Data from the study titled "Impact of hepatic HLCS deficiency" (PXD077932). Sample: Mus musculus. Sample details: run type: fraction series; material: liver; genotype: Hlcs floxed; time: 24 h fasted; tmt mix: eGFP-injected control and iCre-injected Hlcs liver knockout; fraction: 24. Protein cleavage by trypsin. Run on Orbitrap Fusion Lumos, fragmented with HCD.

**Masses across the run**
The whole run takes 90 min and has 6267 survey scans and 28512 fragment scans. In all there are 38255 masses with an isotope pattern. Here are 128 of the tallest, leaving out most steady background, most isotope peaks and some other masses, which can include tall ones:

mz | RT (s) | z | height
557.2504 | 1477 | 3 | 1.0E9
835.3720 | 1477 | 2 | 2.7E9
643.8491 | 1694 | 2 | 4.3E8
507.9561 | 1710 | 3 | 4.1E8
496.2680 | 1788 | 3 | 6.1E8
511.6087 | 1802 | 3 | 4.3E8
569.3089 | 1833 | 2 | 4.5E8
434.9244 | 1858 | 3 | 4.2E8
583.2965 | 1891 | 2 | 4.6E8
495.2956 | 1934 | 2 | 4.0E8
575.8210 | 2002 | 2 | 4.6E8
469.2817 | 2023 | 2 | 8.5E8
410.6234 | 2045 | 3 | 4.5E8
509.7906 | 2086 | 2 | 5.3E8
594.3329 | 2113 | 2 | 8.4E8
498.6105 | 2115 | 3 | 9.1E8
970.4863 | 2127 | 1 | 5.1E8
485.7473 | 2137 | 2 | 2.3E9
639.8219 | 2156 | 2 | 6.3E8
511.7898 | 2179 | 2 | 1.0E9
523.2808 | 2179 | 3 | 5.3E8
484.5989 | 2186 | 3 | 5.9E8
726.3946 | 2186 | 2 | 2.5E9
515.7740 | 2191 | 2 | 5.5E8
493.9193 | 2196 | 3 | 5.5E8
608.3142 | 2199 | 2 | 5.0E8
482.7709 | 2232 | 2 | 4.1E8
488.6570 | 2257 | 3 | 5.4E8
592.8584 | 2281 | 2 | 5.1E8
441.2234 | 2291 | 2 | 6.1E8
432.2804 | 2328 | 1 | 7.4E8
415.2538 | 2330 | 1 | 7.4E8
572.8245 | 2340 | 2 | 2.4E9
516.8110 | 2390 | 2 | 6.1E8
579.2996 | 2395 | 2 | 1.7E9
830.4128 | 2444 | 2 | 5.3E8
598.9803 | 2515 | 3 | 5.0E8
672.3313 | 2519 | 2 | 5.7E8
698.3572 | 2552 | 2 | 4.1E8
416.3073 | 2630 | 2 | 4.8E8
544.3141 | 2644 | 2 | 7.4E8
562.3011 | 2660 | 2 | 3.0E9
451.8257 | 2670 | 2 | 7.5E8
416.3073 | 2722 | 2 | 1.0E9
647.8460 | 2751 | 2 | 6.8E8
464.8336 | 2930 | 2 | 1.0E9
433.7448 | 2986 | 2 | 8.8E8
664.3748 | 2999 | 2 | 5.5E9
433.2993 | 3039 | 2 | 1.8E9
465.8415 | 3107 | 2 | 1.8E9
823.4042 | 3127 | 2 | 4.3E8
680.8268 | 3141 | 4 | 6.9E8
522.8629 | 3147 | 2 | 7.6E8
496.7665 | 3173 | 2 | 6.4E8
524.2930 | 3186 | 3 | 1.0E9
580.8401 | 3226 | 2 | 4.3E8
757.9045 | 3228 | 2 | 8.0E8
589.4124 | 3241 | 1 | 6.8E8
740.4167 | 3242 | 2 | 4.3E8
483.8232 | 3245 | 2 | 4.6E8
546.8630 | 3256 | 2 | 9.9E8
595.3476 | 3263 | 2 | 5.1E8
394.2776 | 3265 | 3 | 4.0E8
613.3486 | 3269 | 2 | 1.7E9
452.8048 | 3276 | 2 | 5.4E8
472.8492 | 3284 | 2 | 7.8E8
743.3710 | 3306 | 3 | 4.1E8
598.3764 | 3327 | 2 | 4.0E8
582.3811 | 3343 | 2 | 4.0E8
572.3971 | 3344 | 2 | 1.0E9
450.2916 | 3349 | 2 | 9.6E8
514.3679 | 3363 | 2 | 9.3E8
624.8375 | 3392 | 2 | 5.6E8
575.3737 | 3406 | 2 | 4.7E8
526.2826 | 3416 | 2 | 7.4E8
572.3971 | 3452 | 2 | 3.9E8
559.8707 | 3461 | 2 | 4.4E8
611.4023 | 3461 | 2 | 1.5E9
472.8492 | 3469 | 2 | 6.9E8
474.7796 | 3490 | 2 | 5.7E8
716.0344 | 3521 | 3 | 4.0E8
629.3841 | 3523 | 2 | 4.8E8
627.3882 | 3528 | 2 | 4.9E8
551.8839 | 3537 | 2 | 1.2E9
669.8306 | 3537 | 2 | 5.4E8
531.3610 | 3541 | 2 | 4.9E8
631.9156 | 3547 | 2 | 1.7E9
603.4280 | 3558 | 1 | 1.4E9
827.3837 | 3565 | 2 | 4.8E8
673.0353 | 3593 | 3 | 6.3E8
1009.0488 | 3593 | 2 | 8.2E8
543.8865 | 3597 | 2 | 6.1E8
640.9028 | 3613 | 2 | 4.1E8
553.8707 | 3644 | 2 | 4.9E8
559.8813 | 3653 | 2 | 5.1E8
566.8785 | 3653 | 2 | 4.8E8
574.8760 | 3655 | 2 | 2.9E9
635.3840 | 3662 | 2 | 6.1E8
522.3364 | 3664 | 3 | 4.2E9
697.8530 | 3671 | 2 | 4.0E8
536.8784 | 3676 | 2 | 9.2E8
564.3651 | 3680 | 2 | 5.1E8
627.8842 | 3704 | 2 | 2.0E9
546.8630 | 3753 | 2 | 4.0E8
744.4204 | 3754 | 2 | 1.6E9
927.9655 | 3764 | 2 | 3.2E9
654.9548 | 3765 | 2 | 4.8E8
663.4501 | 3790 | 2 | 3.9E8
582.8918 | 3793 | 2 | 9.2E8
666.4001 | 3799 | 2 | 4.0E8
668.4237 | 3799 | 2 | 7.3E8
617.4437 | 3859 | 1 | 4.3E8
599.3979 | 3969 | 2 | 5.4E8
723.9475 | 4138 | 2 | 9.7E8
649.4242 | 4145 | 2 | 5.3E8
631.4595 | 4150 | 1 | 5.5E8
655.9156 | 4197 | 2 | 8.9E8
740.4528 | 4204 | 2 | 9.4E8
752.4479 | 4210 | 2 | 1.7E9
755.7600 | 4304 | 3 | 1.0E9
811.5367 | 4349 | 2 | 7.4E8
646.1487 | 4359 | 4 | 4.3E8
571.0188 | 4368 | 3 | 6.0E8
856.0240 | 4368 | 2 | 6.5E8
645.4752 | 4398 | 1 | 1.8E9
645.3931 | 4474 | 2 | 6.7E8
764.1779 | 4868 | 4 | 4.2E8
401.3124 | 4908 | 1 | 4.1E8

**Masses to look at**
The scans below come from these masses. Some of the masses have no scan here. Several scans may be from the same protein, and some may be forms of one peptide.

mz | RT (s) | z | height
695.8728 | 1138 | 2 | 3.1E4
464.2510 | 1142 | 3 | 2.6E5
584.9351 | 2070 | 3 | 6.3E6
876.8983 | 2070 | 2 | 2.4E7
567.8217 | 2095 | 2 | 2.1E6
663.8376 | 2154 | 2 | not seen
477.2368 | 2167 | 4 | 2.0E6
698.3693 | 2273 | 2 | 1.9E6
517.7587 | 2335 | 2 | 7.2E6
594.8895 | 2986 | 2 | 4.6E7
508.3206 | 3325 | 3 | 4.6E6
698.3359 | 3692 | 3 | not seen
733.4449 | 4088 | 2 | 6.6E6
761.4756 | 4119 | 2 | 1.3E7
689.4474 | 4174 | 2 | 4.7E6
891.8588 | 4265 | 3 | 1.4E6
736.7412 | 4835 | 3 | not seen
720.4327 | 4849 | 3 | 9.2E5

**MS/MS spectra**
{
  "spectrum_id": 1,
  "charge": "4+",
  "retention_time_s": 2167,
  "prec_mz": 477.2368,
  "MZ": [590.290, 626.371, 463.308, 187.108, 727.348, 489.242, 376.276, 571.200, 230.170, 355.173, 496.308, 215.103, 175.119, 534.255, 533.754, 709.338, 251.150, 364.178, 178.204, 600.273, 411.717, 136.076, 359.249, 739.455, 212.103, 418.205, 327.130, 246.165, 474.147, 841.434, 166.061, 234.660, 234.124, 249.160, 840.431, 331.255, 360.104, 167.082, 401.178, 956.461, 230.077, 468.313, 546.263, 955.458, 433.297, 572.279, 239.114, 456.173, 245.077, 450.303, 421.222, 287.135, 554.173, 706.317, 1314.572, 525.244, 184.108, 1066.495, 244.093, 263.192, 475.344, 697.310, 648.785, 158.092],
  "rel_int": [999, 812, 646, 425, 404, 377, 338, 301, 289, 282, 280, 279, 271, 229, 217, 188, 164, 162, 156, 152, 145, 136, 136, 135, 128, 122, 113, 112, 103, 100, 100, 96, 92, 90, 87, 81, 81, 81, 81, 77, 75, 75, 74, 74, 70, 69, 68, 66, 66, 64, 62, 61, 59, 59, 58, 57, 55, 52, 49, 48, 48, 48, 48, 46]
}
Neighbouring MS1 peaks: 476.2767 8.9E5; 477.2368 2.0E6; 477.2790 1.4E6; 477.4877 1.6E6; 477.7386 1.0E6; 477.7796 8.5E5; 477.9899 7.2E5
Peptide matches:
1. (+229.16)-LH(+15.99)PNDEDIHTANER (40%)
Annotation: 590.290: y5, 727.348: y6, 489.242: y4, 571.200: int PNDED, 230.170: tag ion, 355.173: y6-H2O++, 496.308: b2, 175.119: y1, 534.255: b7++ 13C, 533.754: b7++, 251.150: int IH, 364.178: y6++, 600.273: y10++, 411.717: b5++, 212.103: int PN, 418.205: y3, 327.130: int PND, 474.147: int NDED, 840.431: y7, 360.104: int DED, 401.178: y3-NH3, 956.461: y8 13C, 230.077: int ND, 468.313: a2, 955.458: y8, 572.279: y5-H2O, 239.114: int HT, 456.173: int PNDE, 245.077: int DE, 287.135: y2-NH3, 525.244: b7-NH3++, 184.108: int PN-CO, 1066.495: b7, 244.093: int NE, 158.092: y1-NH3

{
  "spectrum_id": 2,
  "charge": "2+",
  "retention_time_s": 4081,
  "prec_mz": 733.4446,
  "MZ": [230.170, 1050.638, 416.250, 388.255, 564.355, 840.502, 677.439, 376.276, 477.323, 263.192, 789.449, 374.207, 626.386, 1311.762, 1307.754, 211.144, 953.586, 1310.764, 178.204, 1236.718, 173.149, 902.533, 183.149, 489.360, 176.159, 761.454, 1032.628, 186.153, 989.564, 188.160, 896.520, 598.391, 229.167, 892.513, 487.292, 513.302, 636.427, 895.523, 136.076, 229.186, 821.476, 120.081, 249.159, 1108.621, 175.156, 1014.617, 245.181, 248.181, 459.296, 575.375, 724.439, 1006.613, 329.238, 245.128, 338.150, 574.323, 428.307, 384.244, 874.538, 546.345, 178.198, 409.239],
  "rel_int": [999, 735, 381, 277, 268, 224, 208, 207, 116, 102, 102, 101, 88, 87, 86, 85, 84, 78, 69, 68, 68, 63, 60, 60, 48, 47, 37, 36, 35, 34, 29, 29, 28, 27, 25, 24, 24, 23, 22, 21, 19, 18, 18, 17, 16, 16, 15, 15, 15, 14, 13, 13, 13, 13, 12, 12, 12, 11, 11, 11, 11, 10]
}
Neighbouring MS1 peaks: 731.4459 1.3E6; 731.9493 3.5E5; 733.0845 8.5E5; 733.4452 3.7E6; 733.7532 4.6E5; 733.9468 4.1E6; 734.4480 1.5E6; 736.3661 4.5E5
Peptide matches:
1. (+229.16)-WPLYLSTK(+229.16) (99%)
Annotation: 230.170: tag ion, 1050.638: y7, 416.250: b1, 388.255: a1, 564.355: y3, 840.502: y5, 677.439: y4, 376.276: y1, 477.323: y2, 789.449: b4, 374.207: int PLY, 626.386: b3, 211.144: int PL, 953.586: y6, 902.533: b5, 183.149: int PL-CO, 761.454: a4, 1032.628: y7-H2O, 989.564: b6, 598.391: a3, 487.292: int PLYL, 513.302: b2, 136.076: imm. Y, 724.439: precursor-H2O++, 574.323: int PLYLS, 874.538: a5, 546.345: y3-H2O

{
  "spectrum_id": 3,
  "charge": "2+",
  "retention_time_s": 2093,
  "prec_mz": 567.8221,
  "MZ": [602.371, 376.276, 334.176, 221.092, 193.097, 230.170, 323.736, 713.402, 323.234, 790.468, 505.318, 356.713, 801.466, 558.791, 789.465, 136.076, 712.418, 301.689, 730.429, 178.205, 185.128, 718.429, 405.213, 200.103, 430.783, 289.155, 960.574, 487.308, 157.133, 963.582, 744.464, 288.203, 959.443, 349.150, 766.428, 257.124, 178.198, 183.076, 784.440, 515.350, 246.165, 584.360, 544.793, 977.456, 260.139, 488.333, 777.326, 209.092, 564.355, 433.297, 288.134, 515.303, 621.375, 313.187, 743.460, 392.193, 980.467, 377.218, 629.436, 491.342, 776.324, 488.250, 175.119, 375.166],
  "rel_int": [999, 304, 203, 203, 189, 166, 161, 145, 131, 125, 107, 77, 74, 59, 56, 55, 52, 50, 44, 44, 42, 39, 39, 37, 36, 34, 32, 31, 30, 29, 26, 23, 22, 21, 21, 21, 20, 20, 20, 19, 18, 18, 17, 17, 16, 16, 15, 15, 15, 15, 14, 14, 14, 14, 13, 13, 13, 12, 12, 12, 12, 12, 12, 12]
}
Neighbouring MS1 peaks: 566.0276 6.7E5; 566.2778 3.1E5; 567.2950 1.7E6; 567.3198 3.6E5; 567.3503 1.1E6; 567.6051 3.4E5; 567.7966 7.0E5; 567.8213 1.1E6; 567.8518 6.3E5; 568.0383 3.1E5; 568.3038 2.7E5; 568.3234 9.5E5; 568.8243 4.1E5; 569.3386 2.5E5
Peptide matches:
1. GYLAQPEK(+229.16) (99%)
Annotation: 602.371: y3, 376.276: y1, 334.176: b3, 221.092: b2, 193.097: a2, 230.170: tag ion, 713.402: y4-NH3, 505.318: y2, 356.713: y4-H2O++, 801.466: y5, 136.076: imm. Y, 712.418: y4-H2O, 730.429: y4, 185.128: int LA, 405.213: b4, 200.103: int AQ, 487.308: y2-H2O, 157.133: int LA-CO, 784.440: y5-NH3, 584.360: y3-H2O, 313.187: int LAQ, 377.218: a4

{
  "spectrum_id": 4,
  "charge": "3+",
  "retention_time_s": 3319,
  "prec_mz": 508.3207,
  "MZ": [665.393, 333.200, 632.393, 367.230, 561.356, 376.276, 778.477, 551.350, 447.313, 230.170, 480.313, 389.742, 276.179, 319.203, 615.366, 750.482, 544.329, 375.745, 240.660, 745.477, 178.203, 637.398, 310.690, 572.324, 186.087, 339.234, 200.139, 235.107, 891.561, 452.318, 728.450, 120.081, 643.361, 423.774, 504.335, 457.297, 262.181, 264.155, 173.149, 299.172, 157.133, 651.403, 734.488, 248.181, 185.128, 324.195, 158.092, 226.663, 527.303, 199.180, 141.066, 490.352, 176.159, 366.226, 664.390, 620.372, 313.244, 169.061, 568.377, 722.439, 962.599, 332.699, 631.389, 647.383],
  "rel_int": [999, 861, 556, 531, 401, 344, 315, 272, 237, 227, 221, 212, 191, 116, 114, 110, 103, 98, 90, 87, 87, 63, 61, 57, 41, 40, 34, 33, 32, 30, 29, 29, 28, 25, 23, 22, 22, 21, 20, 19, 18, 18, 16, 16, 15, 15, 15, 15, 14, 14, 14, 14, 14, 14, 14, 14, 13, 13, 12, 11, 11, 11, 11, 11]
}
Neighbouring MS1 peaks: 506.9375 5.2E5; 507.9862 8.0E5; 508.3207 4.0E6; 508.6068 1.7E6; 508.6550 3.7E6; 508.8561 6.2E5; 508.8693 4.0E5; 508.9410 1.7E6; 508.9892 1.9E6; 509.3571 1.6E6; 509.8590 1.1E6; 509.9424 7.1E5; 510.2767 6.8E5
Peptide matches:
1. (+229.16)-HIANLLANAK(+229.16) (99%)
Annotation: 665.393: b4, 333.200: b4++, 632.393: y4, 367.230: b1, 561.356: y3, 376.276: y1, 778.477: b5, 551.350: b3, 447.313: y2, 230.170: tag ion, 480.313: b2, 389.742: b5++, 276.179: b3++, 615.366: y4-NH3, 750.482: a5, 544.329: y3-NH3, 240.660: b2++, 745.477: y5, 637.398: a4, 186.087: int AN, 339.234: a1, 891.561: b6, 452.318: a2, 728.450: y5-NH3, 299.172: int IAN, 157.133: int IA-CO, 185.128: int IA, 324.195: b4-H2O++, 158.092: int AN-CO, 962.599: b7, 647.383: b4-H2O

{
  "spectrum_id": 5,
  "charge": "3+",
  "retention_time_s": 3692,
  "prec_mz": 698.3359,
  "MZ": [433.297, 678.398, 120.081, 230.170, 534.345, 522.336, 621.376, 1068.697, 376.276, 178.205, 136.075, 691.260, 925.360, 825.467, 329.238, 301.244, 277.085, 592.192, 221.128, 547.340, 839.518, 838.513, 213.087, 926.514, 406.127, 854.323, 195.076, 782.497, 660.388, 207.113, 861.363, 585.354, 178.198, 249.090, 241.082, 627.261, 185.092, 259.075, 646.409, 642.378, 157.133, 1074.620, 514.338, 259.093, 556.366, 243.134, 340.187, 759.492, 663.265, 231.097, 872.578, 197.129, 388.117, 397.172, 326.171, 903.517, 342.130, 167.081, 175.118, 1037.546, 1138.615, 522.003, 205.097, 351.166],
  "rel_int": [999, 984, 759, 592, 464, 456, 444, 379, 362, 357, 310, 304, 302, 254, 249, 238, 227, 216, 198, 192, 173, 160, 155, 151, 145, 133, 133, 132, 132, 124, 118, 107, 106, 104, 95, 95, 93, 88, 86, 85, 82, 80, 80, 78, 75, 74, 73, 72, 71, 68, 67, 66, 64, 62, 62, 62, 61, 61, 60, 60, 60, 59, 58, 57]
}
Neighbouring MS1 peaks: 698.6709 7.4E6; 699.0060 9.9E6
Peptide matches:
1. M(+15.99)EEGEVYAIETFGSTGK(+229.16) (99%)
Annotation: 433.297: y2, 678.398: y5, 120.081: imm. F, 230.170: tag ion, 534.345: y3, 621.376: y4, 376.276: y1, 136.075: imm. Y, 691.260: b6, 925.360: b8, 825.467: y6, 277.085: b2, 592.192: b5, 213.087: b2-CH4SO, 926.514: y7, 406.127: b3, 854.323: b7, 660.388: y5-H2O, 861.363: b8-CH4SO, 249.090: a2, 241.082: int EE-H2O, 627.261: b6-CH4SO, 259.075: b2-H2O, 259.093: int EE, 243.134: int IE, 663.265: a6, 231.097: int ET, 388.117: b3-H2O, 342.130: b3-CH4SO, 1037.546: y8-H2O, 205.097: int FG

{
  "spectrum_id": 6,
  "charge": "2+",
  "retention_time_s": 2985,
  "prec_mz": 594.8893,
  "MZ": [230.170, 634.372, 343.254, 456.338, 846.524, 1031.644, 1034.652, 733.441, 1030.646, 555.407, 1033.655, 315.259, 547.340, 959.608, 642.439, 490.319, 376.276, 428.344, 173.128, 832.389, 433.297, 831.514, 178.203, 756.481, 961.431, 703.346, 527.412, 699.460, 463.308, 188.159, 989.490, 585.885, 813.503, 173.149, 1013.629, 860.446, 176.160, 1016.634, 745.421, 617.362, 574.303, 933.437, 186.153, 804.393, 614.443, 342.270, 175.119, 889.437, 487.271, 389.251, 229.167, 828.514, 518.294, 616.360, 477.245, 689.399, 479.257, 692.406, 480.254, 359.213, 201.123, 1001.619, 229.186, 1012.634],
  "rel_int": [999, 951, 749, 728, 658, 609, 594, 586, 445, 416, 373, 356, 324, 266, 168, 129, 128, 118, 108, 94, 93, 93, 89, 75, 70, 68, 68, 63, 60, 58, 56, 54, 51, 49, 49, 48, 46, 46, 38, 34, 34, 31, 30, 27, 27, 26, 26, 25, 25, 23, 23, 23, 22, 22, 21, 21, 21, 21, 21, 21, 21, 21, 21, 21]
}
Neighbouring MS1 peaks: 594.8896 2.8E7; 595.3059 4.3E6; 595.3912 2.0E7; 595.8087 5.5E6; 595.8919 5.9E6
Peptide matches:
1. (+229.16)-LLVSGGGK(+229.16) (99%)
Annotation: 230.170: tag ion, 634.372: y5, 343.254: b1, 456.338: b2, 846.524: y7, 733.441: y6, 555.407: b3, 315.259: a1, 547.340: y4, 642.439: b4, 490.319: y3, 376.276: y1, 428.344: a2, 433.297: y2, 756.481: b6, 527.412: a3, 699.460: b5, 585.885: precursor-H2O++, 813.503: b7, 614.443: a4, 828.514: y7-H2O, 616.360: y5-H2O

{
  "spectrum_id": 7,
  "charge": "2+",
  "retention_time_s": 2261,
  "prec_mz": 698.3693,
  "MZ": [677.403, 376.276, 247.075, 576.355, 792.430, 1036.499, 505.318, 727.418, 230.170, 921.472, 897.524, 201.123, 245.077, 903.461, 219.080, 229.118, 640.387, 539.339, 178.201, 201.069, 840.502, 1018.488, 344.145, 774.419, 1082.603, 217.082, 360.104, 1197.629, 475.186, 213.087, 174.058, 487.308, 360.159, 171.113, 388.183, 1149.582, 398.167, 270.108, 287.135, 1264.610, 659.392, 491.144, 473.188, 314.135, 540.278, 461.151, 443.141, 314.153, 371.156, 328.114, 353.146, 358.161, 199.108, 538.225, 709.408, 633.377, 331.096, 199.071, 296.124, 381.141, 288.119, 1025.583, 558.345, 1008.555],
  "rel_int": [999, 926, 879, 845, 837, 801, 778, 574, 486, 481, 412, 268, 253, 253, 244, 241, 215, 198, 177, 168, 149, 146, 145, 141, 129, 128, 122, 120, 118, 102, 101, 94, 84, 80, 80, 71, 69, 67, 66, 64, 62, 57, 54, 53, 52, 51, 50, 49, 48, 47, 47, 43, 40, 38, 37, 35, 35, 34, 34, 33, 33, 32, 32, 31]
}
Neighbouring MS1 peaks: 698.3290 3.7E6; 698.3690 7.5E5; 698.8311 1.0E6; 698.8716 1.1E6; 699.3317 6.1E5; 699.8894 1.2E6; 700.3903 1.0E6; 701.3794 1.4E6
Peptide matches:
1. TPDGQGLSTYK(+229.16) (99%)
Annotation: 376.276: y1, 727.418: y4, 230.170: tag ion, 897.524: y6, 640.387: y3, 539.339: y2, 840.502: y5, 1082.603: y8, 1197.629: y9, 171.113: a2, 398.167: int PDGQ, 270.108: int PDG, 314.135: b3, 371.156: b4, 353.146: b4-H2O, 199.108: b2, 538.225: b6-H2O, 709.408: y4-H2O, 296.124: b3-H2O, 1025.583: y7, 1008.555: y7-NH3

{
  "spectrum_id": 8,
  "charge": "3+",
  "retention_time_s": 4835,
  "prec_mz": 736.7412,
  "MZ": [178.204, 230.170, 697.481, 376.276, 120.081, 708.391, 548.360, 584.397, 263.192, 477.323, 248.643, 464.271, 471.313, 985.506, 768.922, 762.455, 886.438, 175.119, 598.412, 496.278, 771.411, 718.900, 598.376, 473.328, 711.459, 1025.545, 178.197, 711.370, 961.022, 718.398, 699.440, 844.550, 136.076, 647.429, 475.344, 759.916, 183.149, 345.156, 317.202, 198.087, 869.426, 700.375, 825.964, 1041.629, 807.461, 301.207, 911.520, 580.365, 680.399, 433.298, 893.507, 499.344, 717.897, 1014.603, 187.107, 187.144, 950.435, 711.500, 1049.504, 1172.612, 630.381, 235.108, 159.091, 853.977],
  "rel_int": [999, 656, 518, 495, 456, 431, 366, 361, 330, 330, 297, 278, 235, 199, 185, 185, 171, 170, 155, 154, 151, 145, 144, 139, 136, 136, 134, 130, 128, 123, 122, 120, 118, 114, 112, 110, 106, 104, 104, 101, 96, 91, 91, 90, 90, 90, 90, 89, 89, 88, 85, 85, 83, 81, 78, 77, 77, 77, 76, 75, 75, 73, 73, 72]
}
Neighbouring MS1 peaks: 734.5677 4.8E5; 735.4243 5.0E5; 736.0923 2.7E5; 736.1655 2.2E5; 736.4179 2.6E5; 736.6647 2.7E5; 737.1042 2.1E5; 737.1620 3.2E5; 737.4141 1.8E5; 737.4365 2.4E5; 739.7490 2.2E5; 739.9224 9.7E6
Peptide matches:
1. (+229.16)-LQLLFQSVVDANM(+15.99)NTLR with an M+1 precursor (90%)
Annotation: 230.170: tag ion, 697.481: b4, 120.081: imm. F, 584.397: b3, 471.313: b2, 985.506: y9-CH4SO, 886.438: y8-CH4SO, 175.119: y1, 771.411: y7-CH4SO, 844.550: b5, 700.375: y6-CH4SO, 1041.629: b7-H2O, 950.435: y8, 1049.504: y9

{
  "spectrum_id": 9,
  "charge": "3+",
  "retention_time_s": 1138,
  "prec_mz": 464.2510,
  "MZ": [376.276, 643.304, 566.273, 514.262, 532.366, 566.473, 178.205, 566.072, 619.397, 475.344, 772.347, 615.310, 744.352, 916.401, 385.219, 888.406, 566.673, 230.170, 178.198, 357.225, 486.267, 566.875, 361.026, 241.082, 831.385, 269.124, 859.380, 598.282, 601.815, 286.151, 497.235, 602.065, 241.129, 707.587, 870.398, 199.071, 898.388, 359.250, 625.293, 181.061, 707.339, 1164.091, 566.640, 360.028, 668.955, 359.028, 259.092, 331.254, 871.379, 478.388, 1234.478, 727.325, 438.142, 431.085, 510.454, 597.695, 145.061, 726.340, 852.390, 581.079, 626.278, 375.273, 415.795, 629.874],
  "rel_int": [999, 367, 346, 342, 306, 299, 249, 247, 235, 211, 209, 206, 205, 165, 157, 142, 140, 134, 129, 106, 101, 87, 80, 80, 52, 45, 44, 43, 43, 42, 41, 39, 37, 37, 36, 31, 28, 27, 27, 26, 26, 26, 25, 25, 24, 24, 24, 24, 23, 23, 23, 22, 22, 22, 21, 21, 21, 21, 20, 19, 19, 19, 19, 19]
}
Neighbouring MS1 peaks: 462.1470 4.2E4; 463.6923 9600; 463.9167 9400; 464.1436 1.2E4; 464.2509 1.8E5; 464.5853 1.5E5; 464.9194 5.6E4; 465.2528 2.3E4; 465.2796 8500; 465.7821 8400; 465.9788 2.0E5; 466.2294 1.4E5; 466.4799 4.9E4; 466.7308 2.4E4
Peptide matches:
1. REVEEESGVK(+229.16) (99%)
Annotation: 376.276: y1, 643.304: b5, 514.262: b4, 532.366: y3, 619.397: y4, 475.344: y2, 772.347: b6, 615.310: a5, 744.352: a6, 916.401: b8, 385.219: b3, 888.406: a8, 230.170: tag ion, 357.225: a3, 486.267: a4, 241.082: int EE-H2O, 831.385: a7, 269.124: b2-NH3, 859.380: b7, 286.151: b2, 497.235: b4-NH3, 898.388: b8-H2O, 359.250: y1-NH3, 625.293: b5-H2O, 259.092: int EE, 145.061: int SG, 626.278: b5-NH3

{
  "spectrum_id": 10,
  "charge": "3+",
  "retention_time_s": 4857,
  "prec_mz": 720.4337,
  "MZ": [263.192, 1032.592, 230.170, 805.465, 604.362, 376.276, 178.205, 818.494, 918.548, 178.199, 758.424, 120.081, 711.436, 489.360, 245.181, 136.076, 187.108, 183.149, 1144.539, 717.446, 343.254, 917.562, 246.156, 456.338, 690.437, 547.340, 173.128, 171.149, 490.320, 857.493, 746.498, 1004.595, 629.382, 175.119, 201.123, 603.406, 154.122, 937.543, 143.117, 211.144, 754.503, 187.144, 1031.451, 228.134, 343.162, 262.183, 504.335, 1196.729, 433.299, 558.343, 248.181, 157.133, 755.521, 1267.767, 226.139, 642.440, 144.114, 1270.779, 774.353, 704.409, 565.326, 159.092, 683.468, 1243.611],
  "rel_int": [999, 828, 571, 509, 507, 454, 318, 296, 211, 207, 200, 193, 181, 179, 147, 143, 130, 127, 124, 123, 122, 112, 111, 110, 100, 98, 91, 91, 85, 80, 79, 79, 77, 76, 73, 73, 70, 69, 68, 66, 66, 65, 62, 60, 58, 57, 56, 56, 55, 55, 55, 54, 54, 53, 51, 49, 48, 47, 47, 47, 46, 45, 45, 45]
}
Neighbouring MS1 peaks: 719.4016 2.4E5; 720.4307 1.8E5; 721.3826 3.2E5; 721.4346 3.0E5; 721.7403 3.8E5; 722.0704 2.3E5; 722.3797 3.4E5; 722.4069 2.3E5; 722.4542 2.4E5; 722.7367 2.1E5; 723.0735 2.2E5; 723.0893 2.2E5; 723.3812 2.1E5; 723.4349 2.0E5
Peptide matches:
1. (+229.16)-LLFSDLNPLVTLGGNK(+229.16) (99%)
Annotation: 1032.592: b7, 230.170: tag ion, 805.465: b5, 604.362: y4, 376.276: y1, 818.494: y6, 918.548: b6, 120.081: imm. F, 183.149: int PL-CO, 717.446: y5, 343.254: b1, 917.562: y7, 456.338: b2, 690.437: b4, 547.340: y3, 173.128: int VT-CO, 490.320: y2, 1004.595: a7, 201.123: int VT, 603.406: b3, 211.144: int PL, 228.134: int LN, 343.162: int DLN

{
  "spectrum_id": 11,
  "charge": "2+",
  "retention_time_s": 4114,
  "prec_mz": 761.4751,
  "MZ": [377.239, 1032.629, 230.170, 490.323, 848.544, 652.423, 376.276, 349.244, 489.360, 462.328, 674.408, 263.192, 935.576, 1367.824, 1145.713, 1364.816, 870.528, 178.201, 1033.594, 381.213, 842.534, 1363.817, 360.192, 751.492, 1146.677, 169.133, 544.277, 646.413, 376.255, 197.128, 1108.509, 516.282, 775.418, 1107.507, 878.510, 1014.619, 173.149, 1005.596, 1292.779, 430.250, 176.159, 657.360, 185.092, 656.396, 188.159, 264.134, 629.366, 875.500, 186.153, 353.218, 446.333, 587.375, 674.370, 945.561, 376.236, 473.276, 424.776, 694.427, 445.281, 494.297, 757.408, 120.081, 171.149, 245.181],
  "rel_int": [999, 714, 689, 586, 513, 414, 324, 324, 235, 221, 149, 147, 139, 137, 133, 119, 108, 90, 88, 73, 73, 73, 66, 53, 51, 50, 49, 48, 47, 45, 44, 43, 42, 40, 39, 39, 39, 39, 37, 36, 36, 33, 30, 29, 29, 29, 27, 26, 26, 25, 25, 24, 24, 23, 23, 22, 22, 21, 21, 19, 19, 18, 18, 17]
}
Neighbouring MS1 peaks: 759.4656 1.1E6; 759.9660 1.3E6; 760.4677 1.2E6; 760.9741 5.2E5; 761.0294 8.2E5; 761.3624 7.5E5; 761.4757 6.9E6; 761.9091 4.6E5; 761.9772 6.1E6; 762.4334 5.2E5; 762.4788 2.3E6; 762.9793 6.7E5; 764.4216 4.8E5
Peptide matches:
1. (+229.16)-FLPSPVYLK(+229.16) (99%)
Annotation: 377.239: b1, 1032.629: y7, 230.170: tag ion, 490.323: b2, 848.544: y5, 652.423: y3, 376.276: y1, 349.244: a1, 489.360: y2, 462.328: a2, 674.408: b4, 935.576: y6, 1145.713: y8, 870.528: b6, 1033.594: b7, 381.213: int PSPV, 842.534: a6, 360.192: int PVY, 751.492: y4, 1146.677: b8, 169.133: int PV-CO, 544.277: int PSPVY, 646.413: a4, 197.128: int PV, 1014.619: y7-H2O, 1005.596: a7, 657.360: int PSPVYL, 185.092: int PS, 656.396: b4-H2O, 587.375: b3, 473.276: int PVYL, 424.776: y5++, 120.081: imm. F

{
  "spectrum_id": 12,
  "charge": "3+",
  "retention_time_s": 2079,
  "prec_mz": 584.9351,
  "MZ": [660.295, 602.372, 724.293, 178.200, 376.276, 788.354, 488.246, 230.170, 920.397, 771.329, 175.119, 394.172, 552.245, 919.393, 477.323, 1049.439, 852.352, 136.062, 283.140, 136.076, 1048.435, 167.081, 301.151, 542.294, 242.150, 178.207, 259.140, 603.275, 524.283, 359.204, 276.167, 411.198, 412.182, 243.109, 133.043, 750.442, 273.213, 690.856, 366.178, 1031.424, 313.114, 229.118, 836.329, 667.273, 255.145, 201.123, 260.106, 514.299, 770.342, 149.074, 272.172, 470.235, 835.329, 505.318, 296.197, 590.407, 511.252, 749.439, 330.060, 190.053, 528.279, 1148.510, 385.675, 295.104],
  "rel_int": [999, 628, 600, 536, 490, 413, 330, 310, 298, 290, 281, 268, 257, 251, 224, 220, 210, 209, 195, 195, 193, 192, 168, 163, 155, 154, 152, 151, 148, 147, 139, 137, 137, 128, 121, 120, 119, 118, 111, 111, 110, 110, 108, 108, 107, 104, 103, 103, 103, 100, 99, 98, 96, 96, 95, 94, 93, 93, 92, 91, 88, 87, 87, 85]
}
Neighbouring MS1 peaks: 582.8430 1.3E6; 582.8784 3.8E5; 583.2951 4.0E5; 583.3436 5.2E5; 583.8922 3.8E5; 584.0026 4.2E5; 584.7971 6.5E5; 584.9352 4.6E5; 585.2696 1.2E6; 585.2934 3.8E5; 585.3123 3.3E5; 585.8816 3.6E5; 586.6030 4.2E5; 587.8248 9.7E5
Peptide matches:
1. IQGGSVVEMQGDEM(+15.99)TR (99%)
Annotation: 660.295: y6-CH4SO, 724.293: y6, 788.354: y7-CH4SO, 488.246: y4-CH4SO, 175.119: y1, 552.245: y4, 919.393: y8-CH4SO, 1049.439: y9-CH4SO 13C, 852.352: y7, 1048.435: y9-CH4SO, 542.294: b6, 242.150: b2, 259.140: y2-NH3, 603.275: y5-CH4SO, 524.283: b6-H2O, 359.204: y3-CH4SO, 276.167: y2, 667.273: y5, 514.299: a6, 835.329: y7-NH3

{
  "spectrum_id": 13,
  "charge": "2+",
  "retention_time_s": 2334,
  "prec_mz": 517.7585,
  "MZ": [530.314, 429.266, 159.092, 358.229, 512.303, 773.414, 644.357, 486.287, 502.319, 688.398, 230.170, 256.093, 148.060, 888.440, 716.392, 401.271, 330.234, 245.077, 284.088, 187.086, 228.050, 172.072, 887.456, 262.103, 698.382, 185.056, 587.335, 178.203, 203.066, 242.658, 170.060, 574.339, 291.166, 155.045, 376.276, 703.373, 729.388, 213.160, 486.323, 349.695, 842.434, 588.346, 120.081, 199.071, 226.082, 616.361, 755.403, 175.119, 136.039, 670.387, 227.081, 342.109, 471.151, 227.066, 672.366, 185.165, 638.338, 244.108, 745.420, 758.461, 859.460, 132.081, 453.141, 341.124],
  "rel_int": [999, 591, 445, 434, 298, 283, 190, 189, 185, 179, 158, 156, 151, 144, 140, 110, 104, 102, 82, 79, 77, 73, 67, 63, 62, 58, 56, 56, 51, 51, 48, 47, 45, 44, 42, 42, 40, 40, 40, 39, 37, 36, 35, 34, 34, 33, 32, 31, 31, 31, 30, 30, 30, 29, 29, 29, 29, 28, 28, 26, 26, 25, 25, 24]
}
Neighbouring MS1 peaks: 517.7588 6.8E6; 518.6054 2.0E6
Peptide matches:
1. (+229.16)-QATWGNE (99%)
Annotation: 530.314: b3, 429.266: b2, 159.092: imm. W, 358.229: b1, 512.303: b3-H2O, 773.414: b5, 502.319: a3, 688.398: a4, 230.170: tag ion, 148.060: y1, 716.392: b4, 401.271: a2, 330.234: a1, 245.077: y2-NH3, 172.072: int GN, 887.456: b6, 262.103: y2, 698.382: b4-H2O, 755.403: b5-H2O, 244.108: int WG, 745.420: a5, 859.460: a6

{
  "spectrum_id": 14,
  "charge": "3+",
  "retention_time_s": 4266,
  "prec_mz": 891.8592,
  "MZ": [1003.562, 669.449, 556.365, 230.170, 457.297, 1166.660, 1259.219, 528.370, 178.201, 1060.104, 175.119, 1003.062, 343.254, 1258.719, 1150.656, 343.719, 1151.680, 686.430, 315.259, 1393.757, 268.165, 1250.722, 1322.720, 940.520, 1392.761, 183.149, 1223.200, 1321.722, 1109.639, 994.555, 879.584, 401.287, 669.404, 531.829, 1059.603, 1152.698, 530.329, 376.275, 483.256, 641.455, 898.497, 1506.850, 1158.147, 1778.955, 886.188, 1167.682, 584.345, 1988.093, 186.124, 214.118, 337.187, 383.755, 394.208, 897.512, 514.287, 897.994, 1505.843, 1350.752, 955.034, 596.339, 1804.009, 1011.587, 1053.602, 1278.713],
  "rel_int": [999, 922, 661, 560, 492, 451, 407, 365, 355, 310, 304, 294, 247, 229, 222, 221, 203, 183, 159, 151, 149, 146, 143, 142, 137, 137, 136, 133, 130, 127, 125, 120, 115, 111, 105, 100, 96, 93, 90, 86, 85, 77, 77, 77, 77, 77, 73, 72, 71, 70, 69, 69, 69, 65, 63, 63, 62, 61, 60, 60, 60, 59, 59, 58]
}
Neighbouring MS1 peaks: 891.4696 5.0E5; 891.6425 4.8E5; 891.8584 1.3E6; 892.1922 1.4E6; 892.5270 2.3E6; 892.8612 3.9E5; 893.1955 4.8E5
Peptide matches:
1. (+229.16)-INVLPLGSGAIAGNPLGVDRELLR (90%)
Annotation: 669.449: b4, 556.365: b3, 230.170: tag ion, 457.297: b2, 528.370: a3, 175.119: y1, 1003.062: y20++, 343.254: b1, 1150.656: y10-NH3, 343.719: y5++, 686.430: y5, 315.259: a1, 1393.757: y13-NH3 13C, 268.165: int PLG, 1322.720: y12-NH3 13C, 940.520: y8-NH3, 1392.761: y13-NH3, 1321.722: y12-NH3, 994.555: y20-NH3++, 879.584: b6, 401.287: y3, 669.404: y5-NH3, 1059.603: y21++, 530.329: y4, 483.256: int PLGSGA, 641.455: a4, 898.497: y18++ 13C, 1506.850: y14-NH3 13C, 886.188: precursor-NH3+++, 1167.682: y10, 584.345: y10++, 1988.093: y20-NH3, 186.124: int NV-CO, 214.118: int NV, 897.994: y18++, 1505.843: y14-NH3, 1053.602: y9-NH3

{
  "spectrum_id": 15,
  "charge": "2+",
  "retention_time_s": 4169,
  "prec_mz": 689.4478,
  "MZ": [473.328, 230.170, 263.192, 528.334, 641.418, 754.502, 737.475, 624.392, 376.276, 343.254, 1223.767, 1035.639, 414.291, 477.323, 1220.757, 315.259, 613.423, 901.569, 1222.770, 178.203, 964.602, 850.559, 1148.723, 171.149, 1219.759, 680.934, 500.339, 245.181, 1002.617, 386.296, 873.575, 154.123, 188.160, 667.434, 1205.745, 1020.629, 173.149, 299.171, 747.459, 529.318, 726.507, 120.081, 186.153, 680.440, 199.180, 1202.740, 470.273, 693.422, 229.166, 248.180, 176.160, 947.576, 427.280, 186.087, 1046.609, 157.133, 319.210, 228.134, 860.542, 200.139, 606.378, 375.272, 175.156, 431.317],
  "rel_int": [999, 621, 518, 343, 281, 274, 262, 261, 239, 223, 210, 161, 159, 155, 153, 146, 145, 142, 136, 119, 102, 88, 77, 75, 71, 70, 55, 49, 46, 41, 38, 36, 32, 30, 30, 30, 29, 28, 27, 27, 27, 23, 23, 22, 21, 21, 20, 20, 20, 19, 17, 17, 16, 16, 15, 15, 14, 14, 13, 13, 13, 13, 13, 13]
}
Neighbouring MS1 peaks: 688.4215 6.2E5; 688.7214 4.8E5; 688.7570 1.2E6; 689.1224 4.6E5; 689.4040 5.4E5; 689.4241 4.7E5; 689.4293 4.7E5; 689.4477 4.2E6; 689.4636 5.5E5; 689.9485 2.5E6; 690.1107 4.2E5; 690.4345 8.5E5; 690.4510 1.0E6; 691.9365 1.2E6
Peptide matches:
1. (+229.16)-LANILFTK(+229.16) (99%)
Annotation: 230.170: tag ion, 528.334: b3, 641.418: b4, 754.502: b5, 737.475: y4, 624.392: y3, 376.276: y1, 343.254: b1, 1035.639: y7, 414.291: b2, 477.323: y2, 315.259: a1, 613.423: a4, 901.569: b6, 964.602: y6, 850.559: y5, 680.934: precursor-NH3++, 500.339: a3, 1002.617: b7, 386.296: a2, 873.575: a6, 299.171: int ANI, 726.507: a5, 120.081: imm. F, 680.440: precursor-H2O++, 947.576: y6-NH3, 186.087: int AN, 228.134: int NI, 200.139: int NI-CO, 606.378: y3-H2O

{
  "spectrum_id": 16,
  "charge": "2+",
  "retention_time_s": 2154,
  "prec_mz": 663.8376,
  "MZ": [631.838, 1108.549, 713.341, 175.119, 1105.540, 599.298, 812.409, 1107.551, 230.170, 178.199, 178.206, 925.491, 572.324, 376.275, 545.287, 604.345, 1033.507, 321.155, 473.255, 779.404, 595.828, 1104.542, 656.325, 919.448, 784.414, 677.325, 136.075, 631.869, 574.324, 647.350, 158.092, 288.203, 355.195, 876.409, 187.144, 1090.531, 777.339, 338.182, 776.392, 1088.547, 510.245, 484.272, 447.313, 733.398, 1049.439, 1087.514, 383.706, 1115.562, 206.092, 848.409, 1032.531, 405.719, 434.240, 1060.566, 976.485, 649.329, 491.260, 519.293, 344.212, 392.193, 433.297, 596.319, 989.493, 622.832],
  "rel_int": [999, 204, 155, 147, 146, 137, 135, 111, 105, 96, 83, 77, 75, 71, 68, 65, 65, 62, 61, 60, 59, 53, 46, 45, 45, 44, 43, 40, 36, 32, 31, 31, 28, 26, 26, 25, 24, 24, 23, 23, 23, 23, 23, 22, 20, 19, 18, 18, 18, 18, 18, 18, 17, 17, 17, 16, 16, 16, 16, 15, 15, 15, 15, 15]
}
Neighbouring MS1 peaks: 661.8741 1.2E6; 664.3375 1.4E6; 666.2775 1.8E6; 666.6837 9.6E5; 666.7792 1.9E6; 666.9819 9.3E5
Peptide matches:
1. (+229.16)-GGGM(+15.99)DNVLYR (90%)
Annotation: 631.838: precursor-CH4SO++, 713.341: b6-CH4SO, 175.119: y1, 599.298: b5-CH4SO, 812.409: b7-CH4SO, 230.170: tag ion, 925.491: b8-CH4SO, 321.155: y2-NH3, 779.404: y6, 136.075: imm. Y, 647.350: y5-NH3, 158.092: y1-NH3, 876.409: b7, 777.339: b6, 338.182: y2, 484.272: b4-CH4SO, 848.409: a7, 434.240: y3-NH3, 976.485: y9-CH4SO, 344.212: b2, 989.493: b8

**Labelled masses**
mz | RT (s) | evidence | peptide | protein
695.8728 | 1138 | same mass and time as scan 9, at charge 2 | REVEEESGVK(+229.16) | Nudt12
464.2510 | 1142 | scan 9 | REVEEESGVK(+229.16) | Nudt12
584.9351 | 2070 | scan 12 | IQGGSVVEMQGDEM(+15.99)TR | Idh1
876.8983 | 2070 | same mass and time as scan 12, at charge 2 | IQGGSVVEMQGDEM(+15.99)TR | Idh1
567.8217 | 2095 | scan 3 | GYLAQPEK(+229.16) | Nudt12
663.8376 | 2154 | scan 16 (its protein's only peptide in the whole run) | (+229.16)-GGGM(+15.99)DNVLYR | Cox7a1 (rests on one peptide)
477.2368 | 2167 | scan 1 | (+229.16)-LH(+15.99)PNDEDIHTANER (only a guess) | Asl, if the peptide is right
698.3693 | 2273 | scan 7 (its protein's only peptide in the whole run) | TPDGQGLSTYK(+229.16) | Ecpas (rests on one peptide)
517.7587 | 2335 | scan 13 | (+229.16)-QATWGNE | Gstm6
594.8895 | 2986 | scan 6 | (+229.16)-LLVSGGGK(+229.16) | Gpt2
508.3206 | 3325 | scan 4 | (+229.16)-HIANLLANAK(+229.16) | Nudt12
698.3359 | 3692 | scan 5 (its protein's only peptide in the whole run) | M(+15.99)EEGEVYAIETFGSTGK(+229.16) | Metap2 (rests on one peptide)
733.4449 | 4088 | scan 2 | (+229.16)-WPLYLSTK(+229.16) | Idh1 (or a close relative)
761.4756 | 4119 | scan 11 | (+229.16)-FLPSPVYLK(+229.16) | Gstm6
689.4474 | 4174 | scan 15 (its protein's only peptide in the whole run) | (+229.16)-LANILFTK(+229.16) | Rdh11 (rests on one peptide)
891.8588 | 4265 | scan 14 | (+229.16)-INVLPLGSGAIAGNPLGVDRELLR | Asl
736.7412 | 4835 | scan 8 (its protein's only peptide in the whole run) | (+229.16)-LQLLFQSVVDANM(+15.99)NTLR with an M+1 precursor | Manba (rests on one peptide)
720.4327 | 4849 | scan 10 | (+229.16)-LLFSDLNPLVTLGGNK(+229.16) | Nudt12

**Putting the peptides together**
- Scans 2 and 12: 2 peptides of Isocitrate dehydrogenase [NADP] cytoplasmic (Idh1, O88844). These scans cover residues 5-20 and 205-212 of its 414 residues. 1 of the peptides could also come from a close relative.
- Scans 3, 4, 9 and 10: 4 peptides of NAD-capped RNA hydrolase NUDT12 (Nudt12, Q9DCN1). These scans cover residues 93-102, 151-166, 186-193 and 369-378 of its 462 residues.
- Scans 11 and 13: 2 peptides of Glutathione S-transferase Mu 6 (Gstm6, O35660). These scans cover residues 203-218 of its 218 residues.